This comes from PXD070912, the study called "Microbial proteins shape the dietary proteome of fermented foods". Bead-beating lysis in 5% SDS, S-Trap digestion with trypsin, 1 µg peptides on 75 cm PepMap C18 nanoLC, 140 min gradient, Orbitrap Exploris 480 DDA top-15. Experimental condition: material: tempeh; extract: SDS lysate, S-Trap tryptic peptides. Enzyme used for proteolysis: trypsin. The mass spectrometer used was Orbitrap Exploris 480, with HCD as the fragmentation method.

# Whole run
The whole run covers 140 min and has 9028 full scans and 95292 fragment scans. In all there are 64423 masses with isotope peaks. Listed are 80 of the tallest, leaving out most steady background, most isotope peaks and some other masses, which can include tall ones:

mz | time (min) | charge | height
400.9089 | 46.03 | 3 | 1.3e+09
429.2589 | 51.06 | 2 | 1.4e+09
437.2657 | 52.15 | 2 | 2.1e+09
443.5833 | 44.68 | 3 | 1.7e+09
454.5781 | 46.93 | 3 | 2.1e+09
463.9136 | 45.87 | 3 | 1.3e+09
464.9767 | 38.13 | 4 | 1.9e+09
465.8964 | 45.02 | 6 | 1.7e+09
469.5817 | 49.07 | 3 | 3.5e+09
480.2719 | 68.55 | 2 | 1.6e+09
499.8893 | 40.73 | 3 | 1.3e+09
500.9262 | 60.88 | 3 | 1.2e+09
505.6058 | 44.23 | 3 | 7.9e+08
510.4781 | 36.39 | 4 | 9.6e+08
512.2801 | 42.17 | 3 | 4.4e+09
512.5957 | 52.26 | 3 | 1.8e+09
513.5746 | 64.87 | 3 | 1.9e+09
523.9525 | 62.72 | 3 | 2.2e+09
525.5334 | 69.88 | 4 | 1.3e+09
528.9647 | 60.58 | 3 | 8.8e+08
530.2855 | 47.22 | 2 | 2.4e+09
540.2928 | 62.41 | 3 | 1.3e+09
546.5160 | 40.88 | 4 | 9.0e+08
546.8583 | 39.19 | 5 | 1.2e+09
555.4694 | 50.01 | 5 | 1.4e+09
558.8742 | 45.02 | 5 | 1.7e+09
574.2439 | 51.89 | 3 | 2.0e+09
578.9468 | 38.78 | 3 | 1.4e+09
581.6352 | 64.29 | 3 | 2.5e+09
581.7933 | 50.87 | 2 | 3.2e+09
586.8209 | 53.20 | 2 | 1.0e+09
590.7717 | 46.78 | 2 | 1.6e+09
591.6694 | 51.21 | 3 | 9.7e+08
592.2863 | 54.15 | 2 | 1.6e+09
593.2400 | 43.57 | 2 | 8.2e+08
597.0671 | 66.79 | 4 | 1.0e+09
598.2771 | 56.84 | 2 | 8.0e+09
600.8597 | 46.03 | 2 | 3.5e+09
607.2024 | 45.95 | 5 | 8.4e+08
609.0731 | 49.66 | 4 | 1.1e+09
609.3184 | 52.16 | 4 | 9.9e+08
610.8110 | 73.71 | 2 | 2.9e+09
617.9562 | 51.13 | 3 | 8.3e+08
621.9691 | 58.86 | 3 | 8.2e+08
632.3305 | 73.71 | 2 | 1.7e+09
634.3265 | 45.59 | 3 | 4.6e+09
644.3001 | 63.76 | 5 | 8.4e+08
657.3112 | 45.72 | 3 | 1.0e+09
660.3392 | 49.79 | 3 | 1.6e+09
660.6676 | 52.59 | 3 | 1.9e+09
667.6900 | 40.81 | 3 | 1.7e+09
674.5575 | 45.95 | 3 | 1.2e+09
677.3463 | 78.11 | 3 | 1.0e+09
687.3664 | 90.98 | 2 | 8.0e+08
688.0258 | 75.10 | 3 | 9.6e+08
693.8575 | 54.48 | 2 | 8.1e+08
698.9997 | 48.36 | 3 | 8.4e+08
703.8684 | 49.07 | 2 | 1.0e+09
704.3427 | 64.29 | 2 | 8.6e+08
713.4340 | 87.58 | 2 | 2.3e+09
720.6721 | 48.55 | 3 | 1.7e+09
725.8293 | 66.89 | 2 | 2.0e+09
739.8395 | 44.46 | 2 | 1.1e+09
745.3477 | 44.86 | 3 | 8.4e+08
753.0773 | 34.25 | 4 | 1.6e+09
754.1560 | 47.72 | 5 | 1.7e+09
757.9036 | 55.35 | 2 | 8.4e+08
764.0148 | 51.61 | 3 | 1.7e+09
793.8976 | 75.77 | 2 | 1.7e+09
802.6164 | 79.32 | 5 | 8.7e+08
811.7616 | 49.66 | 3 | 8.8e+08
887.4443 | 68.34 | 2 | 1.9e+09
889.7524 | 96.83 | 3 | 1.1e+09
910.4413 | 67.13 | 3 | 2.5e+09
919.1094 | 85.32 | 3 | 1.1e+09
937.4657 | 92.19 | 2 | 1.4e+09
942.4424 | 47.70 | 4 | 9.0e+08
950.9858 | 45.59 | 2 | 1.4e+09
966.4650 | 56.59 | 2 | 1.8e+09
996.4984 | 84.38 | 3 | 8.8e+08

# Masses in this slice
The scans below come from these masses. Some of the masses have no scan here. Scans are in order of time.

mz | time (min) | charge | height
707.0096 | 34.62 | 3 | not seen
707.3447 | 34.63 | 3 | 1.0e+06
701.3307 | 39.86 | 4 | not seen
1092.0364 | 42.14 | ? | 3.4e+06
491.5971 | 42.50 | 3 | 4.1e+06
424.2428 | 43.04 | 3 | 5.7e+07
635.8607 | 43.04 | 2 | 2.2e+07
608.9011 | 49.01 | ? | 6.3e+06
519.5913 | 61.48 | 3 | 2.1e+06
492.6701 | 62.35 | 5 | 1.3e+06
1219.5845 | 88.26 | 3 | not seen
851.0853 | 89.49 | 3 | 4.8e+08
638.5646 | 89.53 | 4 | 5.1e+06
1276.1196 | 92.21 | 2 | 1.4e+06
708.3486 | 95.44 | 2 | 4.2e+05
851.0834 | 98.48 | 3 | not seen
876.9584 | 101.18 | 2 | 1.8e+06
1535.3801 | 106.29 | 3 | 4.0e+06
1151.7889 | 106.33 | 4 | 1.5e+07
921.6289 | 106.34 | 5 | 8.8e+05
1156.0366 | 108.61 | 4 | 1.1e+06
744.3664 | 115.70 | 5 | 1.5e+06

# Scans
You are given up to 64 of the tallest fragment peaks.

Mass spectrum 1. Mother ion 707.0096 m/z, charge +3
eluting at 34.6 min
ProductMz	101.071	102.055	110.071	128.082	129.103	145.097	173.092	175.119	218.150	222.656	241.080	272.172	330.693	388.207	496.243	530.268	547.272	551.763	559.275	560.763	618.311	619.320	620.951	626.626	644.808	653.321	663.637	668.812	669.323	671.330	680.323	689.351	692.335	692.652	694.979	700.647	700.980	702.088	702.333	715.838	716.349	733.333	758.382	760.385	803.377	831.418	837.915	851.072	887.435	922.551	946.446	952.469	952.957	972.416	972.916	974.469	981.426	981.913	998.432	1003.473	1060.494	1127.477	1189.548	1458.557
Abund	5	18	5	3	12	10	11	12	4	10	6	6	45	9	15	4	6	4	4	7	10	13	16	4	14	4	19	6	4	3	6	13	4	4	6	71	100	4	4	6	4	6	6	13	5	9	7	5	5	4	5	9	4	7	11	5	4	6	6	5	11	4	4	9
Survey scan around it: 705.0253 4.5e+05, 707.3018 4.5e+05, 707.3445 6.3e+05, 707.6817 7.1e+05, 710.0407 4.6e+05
Possible peptides:
1. TAAKKETAEEGGDAAAAAEEAK (very high, 99%)
Explained peaks: imm(E) = 102.055, b13(2+) = 644.808, y7 = 689.351, y8 = 760.385, y1-H2O = 129.103, b2 = 173.092, y12 = 1060.494, a2 = 145.097, y6 = 618.311, y9 = 831.418, b14(2+) = 680.323, b15(2+) = 715.838, y5 = 547.272, y10 = 946.446, y11 = 1003.473, y13 = 1189.548, b10(2+) = 530.268, y2 = 218.150, y7-H2O = 671.330

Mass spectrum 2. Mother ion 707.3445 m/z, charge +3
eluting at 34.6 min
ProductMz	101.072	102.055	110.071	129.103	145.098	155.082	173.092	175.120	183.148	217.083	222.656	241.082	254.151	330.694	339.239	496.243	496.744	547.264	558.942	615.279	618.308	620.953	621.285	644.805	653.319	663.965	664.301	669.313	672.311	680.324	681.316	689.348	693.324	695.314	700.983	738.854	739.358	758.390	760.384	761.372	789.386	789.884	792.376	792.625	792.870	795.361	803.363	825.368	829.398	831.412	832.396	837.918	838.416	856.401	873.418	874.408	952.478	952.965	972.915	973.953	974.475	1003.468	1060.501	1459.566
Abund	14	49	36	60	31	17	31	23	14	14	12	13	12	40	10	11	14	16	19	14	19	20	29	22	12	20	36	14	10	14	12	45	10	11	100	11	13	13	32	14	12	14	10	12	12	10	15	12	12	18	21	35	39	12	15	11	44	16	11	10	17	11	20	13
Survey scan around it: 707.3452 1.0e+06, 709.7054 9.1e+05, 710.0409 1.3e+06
Possible peptides:
1. TAAKKETAEEGGDAAAAAEEAK picked at isotope +1 (high, 90%)
Explained peaks: y1-H2O = 129.103, imm(E) = 102.055, y7 = 689.348, y8 = 760.384, a2 = 145.098, b2 = 173.092, b13(2+) = 644.805, y12 = 1060.501, y6 = 618.308, y9 = 831.412, b2-H2O = 155.082, y5 = 547.264, b14(2+) = 680.324, y11 = 1003.468, y15(2+) = 695.314, y18(2+) = 874.408, y7-NH3 = 672.311

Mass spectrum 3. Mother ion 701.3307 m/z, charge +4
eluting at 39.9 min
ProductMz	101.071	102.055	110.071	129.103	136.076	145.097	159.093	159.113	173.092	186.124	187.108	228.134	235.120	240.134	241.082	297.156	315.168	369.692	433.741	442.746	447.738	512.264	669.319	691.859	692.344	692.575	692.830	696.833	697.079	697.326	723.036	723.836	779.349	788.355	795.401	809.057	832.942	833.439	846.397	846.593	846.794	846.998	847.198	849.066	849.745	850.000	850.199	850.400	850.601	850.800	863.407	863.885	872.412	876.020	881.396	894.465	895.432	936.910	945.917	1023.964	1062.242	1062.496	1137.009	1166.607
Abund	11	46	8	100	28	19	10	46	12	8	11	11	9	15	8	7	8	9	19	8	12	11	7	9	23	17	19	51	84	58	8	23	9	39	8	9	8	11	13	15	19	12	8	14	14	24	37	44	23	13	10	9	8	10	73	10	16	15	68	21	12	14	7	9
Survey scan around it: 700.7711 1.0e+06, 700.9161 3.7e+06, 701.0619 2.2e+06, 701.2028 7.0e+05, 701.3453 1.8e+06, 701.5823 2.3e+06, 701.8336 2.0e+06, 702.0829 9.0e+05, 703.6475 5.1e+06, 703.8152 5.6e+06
Possible peptides: not identified

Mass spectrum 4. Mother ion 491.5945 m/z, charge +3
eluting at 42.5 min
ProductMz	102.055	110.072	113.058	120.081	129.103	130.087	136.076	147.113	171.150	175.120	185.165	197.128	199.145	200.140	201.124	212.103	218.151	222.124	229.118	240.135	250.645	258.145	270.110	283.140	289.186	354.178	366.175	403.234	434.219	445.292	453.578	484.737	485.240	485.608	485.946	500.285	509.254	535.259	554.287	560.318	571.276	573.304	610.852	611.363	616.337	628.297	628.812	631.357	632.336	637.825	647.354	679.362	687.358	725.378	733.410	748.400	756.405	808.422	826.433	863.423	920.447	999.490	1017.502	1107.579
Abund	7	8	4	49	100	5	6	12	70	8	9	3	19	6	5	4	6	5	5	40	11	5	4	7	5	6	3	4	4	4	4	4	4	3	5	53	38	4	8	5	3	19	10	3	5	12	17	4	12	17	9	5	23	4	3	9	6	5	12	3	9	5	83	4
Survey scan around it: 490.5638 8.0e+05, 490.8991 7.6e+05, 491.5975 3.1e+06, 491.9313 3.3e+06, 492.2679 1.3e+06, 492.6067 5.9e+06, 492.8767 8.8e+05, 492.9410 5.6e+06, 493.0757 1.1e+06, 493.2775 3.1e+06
Possible peptides:
1. VVEKPGDTFPNAAK (very high, 99%)
Explained peaks: y1-H2O = 129.103, y10 = 1017.502, a2 = 171.150, y5 = 500.285, imm(F) = 120.081, internal EK-H2O = 240.135, y10(2+) = 509.254, y13(2+) = 687.358, y11(2+) = 573.304, b2 = 199.145, y12(2+) = 637.825, y12-H2O(2+) = 628.812, b8 = 826.433, y1 = 147.113, y5(2+) = 250.645, y6 = 647.354, y9 = 920.447, y7 = 748.400, imm(E) = 102.055, internal PNA = 283.140, y2-H2O = 200.140, y2 = 218.151, internal PNAA = 354.178, y1-NH3 = 130.087, y10-H2O = 999.490, internal EK = 258.145, y3 = 289.186, y2-NH3 = 201.124, internal VE = 229.118, b8-H2O = 808.422, internal PGD = 270.110, y4 = 403.234, internal PN = 212.103, b7 = 725.378, y8 = 863.423

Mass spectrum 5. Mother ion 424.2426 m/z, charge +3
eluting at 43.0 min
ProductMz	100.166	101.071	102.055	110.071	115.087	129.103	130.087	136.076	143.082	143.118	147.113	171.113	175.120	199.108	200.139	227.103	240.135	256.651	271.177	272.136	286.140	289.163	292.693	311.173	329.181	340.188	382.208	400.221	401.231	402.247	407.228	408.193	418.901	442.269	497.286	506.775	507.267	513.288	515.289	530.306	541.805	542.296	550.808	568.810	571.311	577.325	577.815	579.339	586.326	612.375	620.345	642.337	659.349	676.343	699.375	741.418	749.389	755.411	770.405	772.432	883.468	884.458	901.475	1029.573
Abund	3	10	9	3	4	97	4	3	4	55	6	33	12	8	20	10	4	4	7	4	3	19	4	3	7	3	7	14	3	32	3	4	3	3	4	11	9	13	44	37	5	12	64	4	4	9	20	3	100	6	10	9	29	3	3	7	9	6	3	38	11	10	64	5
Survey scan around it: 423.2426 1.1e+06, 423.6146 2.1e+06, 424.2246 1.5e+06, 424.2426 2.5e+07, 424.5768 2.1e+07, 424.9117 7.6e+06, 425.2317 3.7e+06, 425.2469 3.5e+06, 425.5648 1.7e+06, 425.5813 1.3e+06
Possible peptides:
1. VAAKELEQLNR (very high, 99%)
Explained peaks: y10(2+) = 586.326, y9(2+) = 550.808, y7 = 901.475, a2 = 143.118, y8(2+) = 515.289, y6 = 772.432, y4 = 530.306, b2 = 171.113, y3 = 402.247, y5 = 659.349, y10-NH3(2+) = 577.815, internal AK = 200.139, y2 = 289.163, internal AAKE = 400.221, y9-NH3(2+) = 542.296, y1 = 175.120, y7-H2O = 883.468, y8-NH3(2+) = 506.775, imm(Q) = 101.071, y10-H2O(2+) = 577.325, imm(E) = 102.055, internal AKE = 329.181, b7 = 741.418, internal AAK = 271.177, b6 = 612.375, y6-NH3 = 755.411, y9-H2O(2+) = 541.805, y8 = 1029.573, internal AA-CO = 115.087, y2-NH3 = 272.136, internal AA = 143.082, internal AKEL = 442.269, internal AKE-H2O = 311.173

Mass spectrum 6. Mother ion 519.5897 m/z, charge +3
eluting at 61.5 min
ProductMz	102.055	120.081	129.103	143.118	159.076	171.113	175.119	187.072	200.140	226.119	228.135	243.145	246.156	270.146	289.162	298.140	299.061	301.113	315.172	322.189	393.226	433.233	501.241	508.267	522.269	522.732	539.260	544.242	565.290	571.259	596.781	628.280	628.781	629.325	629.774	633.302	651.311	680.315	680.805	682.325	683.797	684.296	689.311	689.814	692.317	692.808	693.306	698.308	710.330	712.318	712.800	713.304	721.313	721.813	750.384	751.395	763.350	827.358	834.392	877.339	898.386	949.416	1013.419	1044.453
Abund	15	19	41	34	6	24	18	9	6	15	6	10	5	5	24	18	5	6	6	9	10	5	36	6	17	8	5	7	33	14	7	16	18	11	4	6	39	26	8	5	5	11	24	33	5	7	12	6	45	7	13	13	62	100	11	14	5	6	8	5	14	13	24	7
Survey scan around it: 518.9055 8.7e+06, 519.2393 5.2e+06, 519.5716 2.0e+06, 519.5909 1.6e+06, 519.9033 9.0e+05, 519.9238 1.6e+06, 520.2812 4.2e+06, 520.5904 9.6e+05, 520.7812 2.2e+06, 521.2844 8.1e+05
Possible peptides:
1. EVHVMGGPVEEFAR (very high, 99%)
Explained peaks: b7 = 710.330, y5 = 651.311, imm(F) = 120.081, y1 = 175.119, y4 = 522.269, a1 = 102.055, y6 = 750.384, y3 = 393.226, y5-H2O = 633.302, b7-H2O = 692.317, y2 = 246.156
Looks chimeric with: IGENKDAM[Oxidation]DGWFR (3+), giving b2 = 171.113, y2 = 322.189, y3 = 508.267, y4 = 565.290, y5 = 680.315, y6 = 827.358, y7 = 898.386, y8 = 1013.419

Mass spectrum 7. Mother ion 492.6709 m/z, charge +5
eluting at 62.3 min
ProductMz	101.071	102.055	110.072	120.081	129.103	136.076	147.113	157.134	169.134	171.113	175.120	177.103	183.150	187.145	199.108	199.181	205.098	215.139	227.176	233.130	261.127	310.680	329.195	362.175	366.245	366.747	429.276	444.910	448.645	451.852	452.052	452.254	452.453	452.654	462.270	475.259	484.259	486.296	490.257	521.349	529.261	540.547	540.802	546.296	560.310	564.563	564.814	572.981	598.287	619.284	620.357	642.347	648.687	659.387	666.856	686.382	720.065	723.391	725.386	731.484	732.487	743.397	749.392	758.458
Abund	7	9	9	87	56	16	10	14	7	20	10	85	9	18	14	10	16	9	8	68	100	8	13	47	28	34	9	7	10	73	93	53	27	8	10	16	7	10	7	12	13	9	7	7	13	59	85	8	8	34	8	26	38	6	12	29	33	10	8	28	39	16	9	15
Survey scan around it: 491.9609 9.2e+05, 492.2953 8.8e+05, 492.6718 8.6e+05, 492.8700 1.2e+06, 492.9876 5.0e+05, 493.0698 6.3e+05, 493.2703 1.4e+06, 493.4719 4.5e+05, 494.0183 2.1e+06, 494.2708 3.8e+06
Possible peptides: no reliable match

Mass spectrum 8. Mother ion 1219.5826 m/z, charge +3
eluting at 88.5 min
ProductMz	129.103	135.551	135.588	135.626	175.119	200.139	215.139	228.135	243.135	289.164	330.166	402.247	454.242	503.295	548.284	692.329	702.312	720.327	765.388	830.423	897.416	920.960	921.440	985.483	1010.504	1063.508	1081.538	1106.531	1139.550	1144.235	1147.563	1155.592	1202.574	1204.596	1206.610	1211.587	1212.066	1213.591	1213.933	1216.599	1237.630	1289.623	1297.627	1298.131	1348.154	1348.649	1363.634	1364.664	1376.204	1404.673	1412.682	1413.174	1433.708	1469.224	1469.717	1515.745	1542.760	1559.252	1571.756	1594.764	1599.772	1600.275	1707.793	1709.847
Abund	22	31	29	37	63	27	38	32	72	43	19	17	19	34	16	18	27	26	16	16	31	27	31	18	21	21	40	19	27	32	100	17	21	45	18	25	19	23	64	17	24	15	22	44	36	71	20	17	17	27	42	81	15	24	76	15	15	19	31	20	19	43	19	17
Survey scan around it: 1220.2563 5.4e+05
Possible peptides:
1. IESEGGFIETWNPNNKPFQC[Carbamidomethyl]AGVALSRC[Trioxidation]TLNR (moderate, 80%)
2. another sequence or form (very low, 20%)
Explained peaks: y20(2+) = 1147.563, y24(2+)+i = 1413.174, y25(2+)+i = 1469.717, b2 = 243.135, y23(2+)+i = 1348.649, precursor-H2O(3+)+i = 1213.933, y1 = 175.119, y21(2+) = 1204.596, y22(2+)+i = 1298.131, y2 = 289.164, y28(2+)+i = 1600.275, y24(2+) = 1412.682, y9 = 1081.538, a2 = 215.139, y23(2+) = 1348.154, y4 = 503.295, internal LN = 228.135, y7 = 897.416, y16(2+) = 920.960, internal LN-CO = 200.139, b7-H2O = 702.312, b7 = 720.327, y11 = 1237.630, y25(2+) = 1469.224, precursor-H2O(3+) = 1213.591, y22(2+) = 1297.627, b10 = 1063.508, y8 = 1010.504, b12 = 1363.634, y28(2+) = 1599.772, internal PNNK = 454.242, y30(2+) = 1707.793, b3 = 330.166, a7 = 692.329, y3 = 402.247, y26(2+) = 1542.760

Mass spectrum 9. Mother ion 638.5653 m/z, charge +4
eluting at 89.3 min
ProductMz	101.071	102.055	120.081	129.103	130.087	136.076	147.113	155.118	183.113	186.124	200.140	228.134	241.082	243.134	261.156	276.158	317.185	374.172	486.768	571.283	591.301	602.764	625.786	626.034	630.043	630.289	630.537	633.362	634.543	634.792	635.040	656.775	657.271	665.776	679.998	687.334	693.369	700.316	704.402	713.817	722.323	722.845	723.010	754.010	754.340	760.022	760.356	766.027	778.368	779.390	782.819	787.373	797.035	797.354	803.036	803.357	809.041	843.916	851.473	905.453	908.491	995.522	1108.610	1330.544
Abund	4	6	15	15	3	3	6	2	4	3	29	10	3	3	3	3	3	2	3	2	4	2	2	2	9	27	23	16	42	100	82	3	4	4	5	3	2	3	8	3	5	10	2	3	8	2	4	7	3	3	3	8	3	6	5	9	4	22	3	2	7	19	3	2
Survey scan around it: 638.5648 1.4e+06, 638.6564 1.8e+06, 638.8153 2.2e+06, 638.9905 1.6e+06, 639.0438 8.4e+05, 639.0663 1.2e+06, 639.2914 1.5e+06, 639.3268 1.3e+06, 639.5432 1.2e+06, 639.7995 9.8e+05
Possible peptides:
1. GKQQEEENEGSNILSGFAPEFLK (very high, 99%)
Explained peaks: y9 = 995.522, y5 = 633.362, imm(F) = 120.081, y1-H2O = 129.103, y6 = 704.402, y8 = 908.491, imm(E) = 102.055, y1 = 147.113, b13(2+) = 722.323, b12-NH3(2+) = 657.271, b12(2+) = 665.776, imm(Q) = 101.071, y10 = 1108.610, y7 = 851.473, b6 = 700.316, y5(2+) = 317.185, b2 = 186.124, b12-H2O(2+) = 656.775, b13-NH3(2+) = 713.817, y1-NH3 = 130.087, b12 = 1330.544, b5 = 571.283

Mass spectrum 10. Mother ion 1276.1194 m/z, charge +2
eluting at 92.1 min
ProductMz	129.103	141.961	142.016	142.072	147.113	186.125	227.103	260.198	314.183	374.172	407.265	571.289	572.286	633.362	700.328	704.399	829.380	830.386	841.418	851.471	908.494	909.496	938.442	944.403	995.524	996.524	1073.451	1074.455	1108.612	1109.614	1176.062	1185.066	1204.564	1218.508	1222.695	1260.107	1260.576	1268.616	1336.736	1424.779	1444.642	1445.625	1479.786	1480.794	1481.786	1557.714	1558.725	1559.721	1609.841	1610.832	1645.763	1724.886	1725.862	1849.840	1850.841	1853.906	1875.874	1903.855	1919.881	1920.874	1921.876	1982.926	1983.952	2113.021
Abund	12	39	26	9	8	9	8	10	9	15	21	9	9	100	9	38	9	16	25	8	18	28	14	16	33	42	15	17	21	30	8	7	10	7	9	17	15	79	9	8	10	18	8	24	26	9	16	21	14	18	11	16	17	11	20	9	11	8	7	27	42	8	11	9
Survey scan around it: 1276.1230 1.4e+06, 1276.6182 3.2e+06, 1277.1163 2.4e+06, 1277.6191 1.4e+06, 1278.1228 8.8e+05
Same neutral mass as scan 9, at another charge, but 3 min later. Shared peaks include that scan's b6, y1, y5, y6, y7, y8, y9 and y10.
Possible peptides:
1. GKQQEEENEGSNILSGFAPEFLK (very high, 99%)
Explained peaks: y5 = 633.362, y6 = 704.399, y9 = 995.524, y3 = 407.265, y10 = 1108.612, y8 = 908.494, internal PEF = 374.172, y1-H2O = 129.103, y2 = 260.198, b6 = 700.328, b3 = 314.183, b2 = 186.125, b5 = 571.289, b7 = 829.380, y1 = 147.113, y14 = 1479.786, y7 = 851.471

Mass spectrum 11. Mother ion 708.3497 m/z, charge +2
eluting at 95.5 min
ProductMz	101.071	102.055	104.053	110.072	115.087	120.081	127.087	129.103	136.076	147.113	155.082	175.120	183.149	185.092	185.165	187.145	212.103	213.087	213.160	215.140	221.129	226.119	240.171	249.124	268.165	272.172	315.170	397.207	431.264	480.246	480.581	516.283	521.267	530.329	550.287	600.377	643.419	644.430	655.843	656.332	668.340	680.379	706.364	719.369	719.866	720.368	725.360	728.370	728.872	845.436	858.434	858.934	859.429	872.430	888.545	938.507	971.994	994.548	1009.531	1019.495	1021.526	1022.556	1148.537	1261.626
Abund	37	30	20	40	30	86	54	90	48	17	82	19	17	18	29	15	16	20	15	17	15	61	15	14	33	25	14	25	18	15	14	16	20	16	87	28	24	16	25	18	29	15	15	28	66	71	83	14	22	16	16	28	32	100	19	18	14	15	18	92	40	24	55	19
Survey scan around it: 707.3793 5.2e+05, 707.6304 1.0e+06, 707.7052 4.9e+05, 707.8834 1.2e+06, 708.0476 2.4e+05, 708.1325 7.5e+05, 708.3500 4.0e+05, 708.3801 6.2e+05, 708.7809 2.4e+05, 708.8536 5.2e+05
Possible peptides:
1. GPLEFFGFSTSAR (very high, 99%)
Explained peaks: y8 = 872.430, y9 = 1019.495, imm(F) = 120.081, y7 = 725.360, b2 = 155.082, y10 = 1148.537, a2 = 127.087, b3 = 268.165, imm(E) = 102.055, y6 = 668.340, b4 = 397.207, y5 = 521.267, y11 = 1261.626, y1 = 175.120, a3 = 240.171

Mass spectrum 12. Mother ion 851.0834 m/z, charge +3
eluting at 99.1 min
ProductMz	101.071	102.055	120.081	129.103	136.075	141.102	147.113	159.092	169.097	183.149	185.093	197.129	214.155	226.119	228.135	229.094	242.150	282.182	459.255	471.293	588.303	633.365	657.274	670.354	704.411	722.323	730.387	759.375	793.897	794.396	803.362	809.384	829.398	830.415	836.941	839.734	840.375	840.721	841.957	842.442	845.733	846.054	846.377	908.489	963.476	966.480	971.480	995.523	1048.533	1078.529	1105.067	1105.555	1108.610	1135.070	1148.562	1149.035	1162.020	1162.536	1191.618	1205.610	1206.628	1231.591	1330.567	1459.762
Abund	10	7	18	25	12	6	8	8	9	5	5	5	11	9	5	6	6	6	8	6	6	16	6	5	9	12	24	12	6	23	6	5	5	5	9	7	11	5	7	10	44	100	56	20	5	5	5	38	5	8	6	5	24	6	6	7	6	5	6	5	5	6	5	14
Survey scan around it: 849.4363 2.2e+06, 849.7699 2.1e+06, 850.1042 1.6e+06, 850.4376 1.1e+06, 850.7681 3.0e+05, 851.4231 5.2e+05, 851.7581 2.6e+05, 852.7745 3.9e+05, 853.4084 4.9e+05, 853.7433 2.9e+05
The same neutral mass as scan 9, in a different charge state, but 10 min later. Shared peaks include scan 9's b12, b13(2+), y1, y5, y6, y8, y9 and y10.
Possible peptides:
1. GKQQEEENEGSNILSGFAPEFLK (high, 90%)
Explained peaks: y9 = 995.523, y1-H2O = 129.103, y10 = 1108.610, y8 = 908.489, imm(F) = 120.081, y5 = 633.365, b13(2+) = 722.323, imm(Q) = 101.071, y6 = 704.411, b2-NH3 = 169.097, y1 = 147.113, imm(E) = 102.055, b12-NH3(2+) = 657.274, b12 = 1330.567

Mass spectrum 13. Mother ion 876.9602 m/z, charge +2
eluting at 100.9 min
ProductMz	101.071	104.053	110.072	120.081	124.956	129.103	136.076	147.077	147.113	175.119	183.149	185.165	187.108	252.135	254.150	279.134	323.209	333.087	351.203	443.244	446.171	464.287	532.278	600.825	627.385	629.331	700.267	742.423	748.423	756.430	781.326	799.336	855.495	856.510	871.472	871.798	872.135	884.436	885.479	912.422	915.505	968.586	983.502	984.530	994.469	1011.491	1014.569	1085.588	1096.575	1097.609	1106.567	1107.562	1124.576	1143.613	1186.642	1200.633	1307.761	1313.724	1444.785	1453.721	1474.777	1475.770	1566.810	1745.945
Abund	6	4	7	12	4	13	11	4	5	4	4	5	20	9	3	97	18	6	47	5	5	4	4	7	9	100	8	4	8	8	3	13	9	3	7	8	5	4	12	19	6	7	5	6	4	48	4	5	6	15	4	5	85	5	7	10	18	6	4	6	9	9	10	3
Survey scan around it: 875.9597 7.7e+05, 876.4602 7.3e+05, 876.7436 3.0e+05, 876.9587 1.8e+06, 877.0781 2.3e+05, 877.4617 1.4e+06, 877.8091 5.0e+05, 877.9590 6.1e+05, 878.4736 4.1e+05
Possible peptides:
1. IN[Deamidated]GC[Carbamidomethyl]PIELVEPEILR (moderate, 80%)
2. another sequence or form (very low, 20%)
Explained peaks: y11 = 1307.761, y9 = 1097.609, y5 = 627.385, y7 = 855.495, y6 = 756.430, y8 = 968.586, b4 = 446.171, y1 = 175.119

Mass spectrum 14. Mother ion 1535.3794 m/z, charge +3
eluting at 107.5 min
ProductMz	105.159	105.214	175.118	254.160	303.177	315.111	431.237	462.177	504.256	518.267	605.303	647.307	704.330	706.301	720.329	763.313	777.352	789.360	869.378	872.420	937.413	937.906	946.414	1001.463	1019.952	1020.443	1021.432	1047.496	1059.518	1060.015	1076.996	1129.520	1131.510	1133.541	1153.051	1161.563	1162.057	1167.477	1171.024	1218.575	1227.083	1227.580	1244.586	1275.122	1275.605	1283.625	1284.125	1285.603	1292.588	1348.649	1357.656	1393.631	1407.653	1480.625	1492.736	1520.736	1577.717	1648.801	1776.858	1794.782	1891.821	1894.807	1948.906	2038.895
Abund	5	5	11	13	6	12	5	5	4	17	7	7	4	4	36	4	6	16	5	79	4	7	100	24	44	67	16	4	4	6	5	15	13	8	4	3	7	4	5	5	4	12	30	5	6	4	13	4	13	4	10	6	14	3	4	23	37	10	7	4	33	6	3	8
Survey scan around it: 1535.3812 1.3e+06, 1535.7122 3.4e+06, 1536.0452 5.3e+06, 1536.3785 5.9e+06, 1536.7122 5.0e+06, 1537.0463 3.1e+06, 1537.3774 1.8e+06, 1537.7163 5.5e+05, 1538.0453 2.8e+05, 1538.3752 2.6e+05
Possible peptides:
1. RPSYTN[Deamidated]GPQEIYIQQGNGIFGMIFPGC[Carbamidomethyl]PSTYQEPQESQQR (very high, 99%)
Explained peaks: y16(2+) = 946.414, y7 = 872.420, y17(2+) = 1019.952, y13 = 1577.717, b6 = 720.329, y16 = 1891.821, b11 = 1244.586, y8 = 1001.463, b13 = 1520.736, y4 = 518.267, y13(2+) = 789.360, y9 = 1129.520, b12 = 1407.653, b10 = 1131.510, y10 = 1292.588, b2 = 254.160, internal PGC[Carbamidomethyl] = 315.111, y1 = 175.118, b14 = 1648.801, y17 = 2038.895, b21(2+)+i = 1162.057, b5 = 605.303, y16-NH3(2+) = 937.906, y5 = 647.307, b15 = 1776.858, y11 = 1393.631, y2 = 303.177, b19(2+)+i = 1060.015, b7 = 777.352, y3 = 431.237, b22-NH3(2+) = 1218.575, internal FPGC[Carbamidomethyl] = 462.177, y14(2+) = 869.378, b23-NH3(2+) = 1275.122, y16-H2O(2+) = 937.413, internal PSTYQE = 706.301, b23(2+) = 1283.625, b24-NH3(2+) = 1348.649, b21-NH3(2+) = 1153.051, b19(2+) = 1059.518, y15 = 1794.782, a13 = 1492.736, b12(2+) = 704.330, b4 = 504.256, b22(2+) = 1227.083, b21(2+) = 1161.563

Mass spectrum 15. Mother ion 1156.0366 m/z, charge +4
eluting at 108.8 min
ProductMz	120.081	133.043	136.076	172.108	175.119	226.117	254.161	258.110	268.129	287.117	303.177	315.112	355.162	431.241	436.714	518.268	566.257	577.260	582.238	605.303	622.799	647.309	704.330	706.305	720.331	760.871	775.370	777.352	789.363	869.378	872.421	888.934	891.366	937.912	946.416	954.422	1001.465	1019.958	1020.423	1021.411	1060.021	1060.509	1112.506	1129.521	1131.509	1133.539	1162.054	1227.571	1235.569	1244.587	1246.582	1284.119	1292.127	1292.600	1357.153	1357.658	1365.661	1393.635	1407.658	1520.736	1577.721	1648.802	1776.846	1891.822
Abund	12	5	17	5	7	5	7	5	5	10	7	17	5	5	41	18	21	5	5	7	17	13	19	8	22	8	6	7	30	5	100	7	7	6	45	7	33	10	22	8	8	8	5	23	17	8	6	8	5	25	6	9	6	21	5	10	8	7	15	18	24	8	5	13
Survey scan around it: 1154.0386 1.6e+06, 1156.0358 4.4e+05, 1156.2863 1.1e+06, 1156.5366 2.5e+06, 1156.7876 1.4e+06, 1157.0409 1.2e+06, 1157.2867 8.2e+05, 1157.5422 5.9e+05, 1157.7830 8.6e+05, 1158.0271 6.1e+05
Compared with scan 14, the neutral mass is about 17.00 Da heavier. The peaks in common include that scan's y9, y11, y13, y13(2+), y14(2+), y16, y16(2+) and y17(2+). Shifted by that mass, divided by the ion's charge: scan 14's b22(2+) to 1235.569.
Possible peptides:
1. RPSYTN[Deamidated]GPQEIYIQQGN[Deamidated]GIFGM[Oxidation]IFPGC[Carbamidomethyl]PSTYQEPQESQQR (high, 95%)
Explained peaks: y7 = 872.421, y16(2+) = 946.416, y7(2+) = 436.714, y8 = 1001.465, y13(2+) = 789.363, b11 = 1244.587, y13 = 1577.721, y9 = 1129.521, b6 = 720.331, b10(2+) = 566.257, b12(2+) = 704.330, b13 = 1520.736, y4 = 518.268, internal PGC[Carbamidomethyl] = 315.112, b10 = 1131.509, imm(Y) = 136.076, b11(2+) = 622.799, b12 = 1407.658, y16 = 1891.822, y5 = 647.309, imm(F) = 120.081, y17(2+) = 1019.958, b14 = 1648.802, b13(2+) = 760.871, b11-NH3 = 1227.571, b20(2+) = 1133.539, internal PSTYQE = 706.305, b15(2+) = 888.934, b5 = 605.303, y1 = 175.119, y11 = 1393.635, b2 = 254.161, b7 = 777.352, y2 = 303.177, y6 = 775.370, b21(2+) = 1162.054, b22(2+) = 1235.569, internal PQ = 226.117, y9-NH3 = 1112.506, internal PQE = 355.162, internal PSTYQ = 577.260, y14(2+) = 869.378, internal QE = 258.110, imm(C(cam)) = 133.043, b15 = 1776.846

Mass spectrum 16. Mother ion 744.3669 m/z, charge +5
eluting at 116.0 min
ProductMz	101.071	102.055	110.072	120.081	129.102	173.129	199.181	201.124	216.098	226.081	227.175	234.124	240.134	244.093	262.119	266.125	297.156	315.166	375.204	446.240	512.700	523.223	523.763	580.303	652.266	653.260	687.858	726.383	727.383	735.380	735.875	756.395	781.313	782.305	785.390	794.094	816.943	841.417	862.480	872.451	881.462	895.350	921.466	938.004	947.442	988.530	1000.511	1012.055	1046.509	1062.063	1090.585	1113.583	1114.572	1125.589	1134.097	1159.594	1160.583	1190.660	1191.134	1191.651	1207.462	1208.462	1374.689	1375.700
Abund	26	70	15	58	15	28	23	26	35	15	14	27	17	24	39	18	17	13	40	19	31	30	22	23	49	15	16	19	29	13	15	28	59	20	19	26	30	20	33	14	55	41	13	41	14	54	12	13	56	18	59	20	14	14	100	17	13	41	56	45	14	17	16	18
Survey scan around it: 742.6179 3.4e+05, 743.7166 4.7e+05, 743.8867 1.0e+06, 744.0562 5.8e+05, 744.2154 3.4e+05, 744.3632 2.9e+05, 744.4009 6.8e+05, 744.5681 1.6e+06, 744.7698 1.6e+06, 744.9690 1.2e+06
Possible peptides:
1. HQQEEENEGGSILSGFTLEFLEHAFSVDKQIAK (high, 90%)
Explained peaks: y20(2+) = 1134.097, imm(E) = 102.055, y19(2+) = 1090.585, b6 = 781.313, imm(F) = 120.081, y15(2+) = 881.462, y17(2+) = 988.530, b5 = 652.266, y16(2+) = 938.004, b7 = 895.350, b4(2+) = 262.119, internal EN-CO = 216.098, b8(2+) = 512.700, b4 = 523.223, y14(2+) = 816.943, y19(3+) = 727.383, y20(3+) = 756.395, y21(3+) = 794.094, imm(Q) = 101.071, y2-NH3 = 201.124, internal EN = 244.093, internal IL-CO = 199.181, b2 = 266.125, y18(2+) = 1062.063, b11-NH3 = 1208.462, y1-H2O = 129.102, imm(H) = 110.072, internal EN-H2O = 226.081, b11-H2O = 1207.462, y15-H2O(2+) = 872.451, internal IL = 227.175, y20-NH3(2+) = 1125.589, internal GGSI = 315.166

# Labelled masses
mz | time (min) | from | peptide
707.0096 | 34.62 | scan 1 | TAAKKETAEEGGDAAAAAEEAK
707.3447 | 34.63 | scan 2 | TAAKKETAEEGGDAAAAAEEAK picked at isotope +1
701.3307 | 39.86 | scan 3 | not assigned
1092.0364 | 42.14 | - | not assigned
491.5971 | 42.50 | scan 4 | VVEKPGDTFPNAAK
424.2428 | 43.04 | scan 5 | VAAKELEQLNR
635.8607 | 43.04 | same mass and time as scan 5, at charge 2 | VAAKELEQLNR
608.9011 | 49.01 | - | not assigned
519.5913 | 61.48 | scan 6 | EVHVMGGPVEEFAR
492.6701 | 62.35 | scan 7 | not assigned
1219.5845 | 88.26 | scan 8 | IESEGGFIETWNPNNKPFQC[Carbamidomethyl]AGVALSRC[Trioxidation]TLNR (uncertain)
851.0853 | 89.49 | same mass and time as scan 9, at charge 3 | GKQQEEENEGSNILSGFAPEFLK
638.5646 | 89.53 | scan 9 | GKQQEEENEGSNILSGFAPEFLK
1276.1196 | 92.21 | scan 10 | GKQQEEENEGSNILSGFAPEFLK
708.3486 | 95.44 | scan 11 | GPLEFFGFSTSAR
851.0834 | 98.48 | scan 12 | GKQQEEENEGSNILSGFAPEFLK
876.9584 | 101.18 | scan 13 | IN[Deamidated]GC[Carbamidomethyl]PIELVEPEILR (uncertain)
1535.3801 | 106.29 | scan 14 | RPSYTN[Deamidated]GPQEIYIQQGNGIFGMIFPGC[Carbamidomethyl]PSTYQEPQESQQR
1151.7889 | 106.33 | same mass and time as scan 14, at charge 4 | RPSYTN[Deamidated]GPQEIYIQQGNGIFGMIFPGC[Carbamidomethyl]PSTYQEPQESQQR
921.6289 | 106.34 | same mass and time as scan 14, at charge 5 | RPSYTN[Deamidated]GPQEIYIQQGNGIFGMIFPGC[Carbamidomethyl]PSTYQEPQESQQR
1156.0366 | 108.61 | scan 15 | RPSYTN[Deamidated]GPQEIYIQQGN[Deamidated]GIFGM[Oxidation]IFPGC[Carbamidomethyl]PSTYQEPQESQQR
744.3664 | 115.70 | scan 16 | HQQEEENEGGSILSGFTLEFLEHAFSVDKQIAK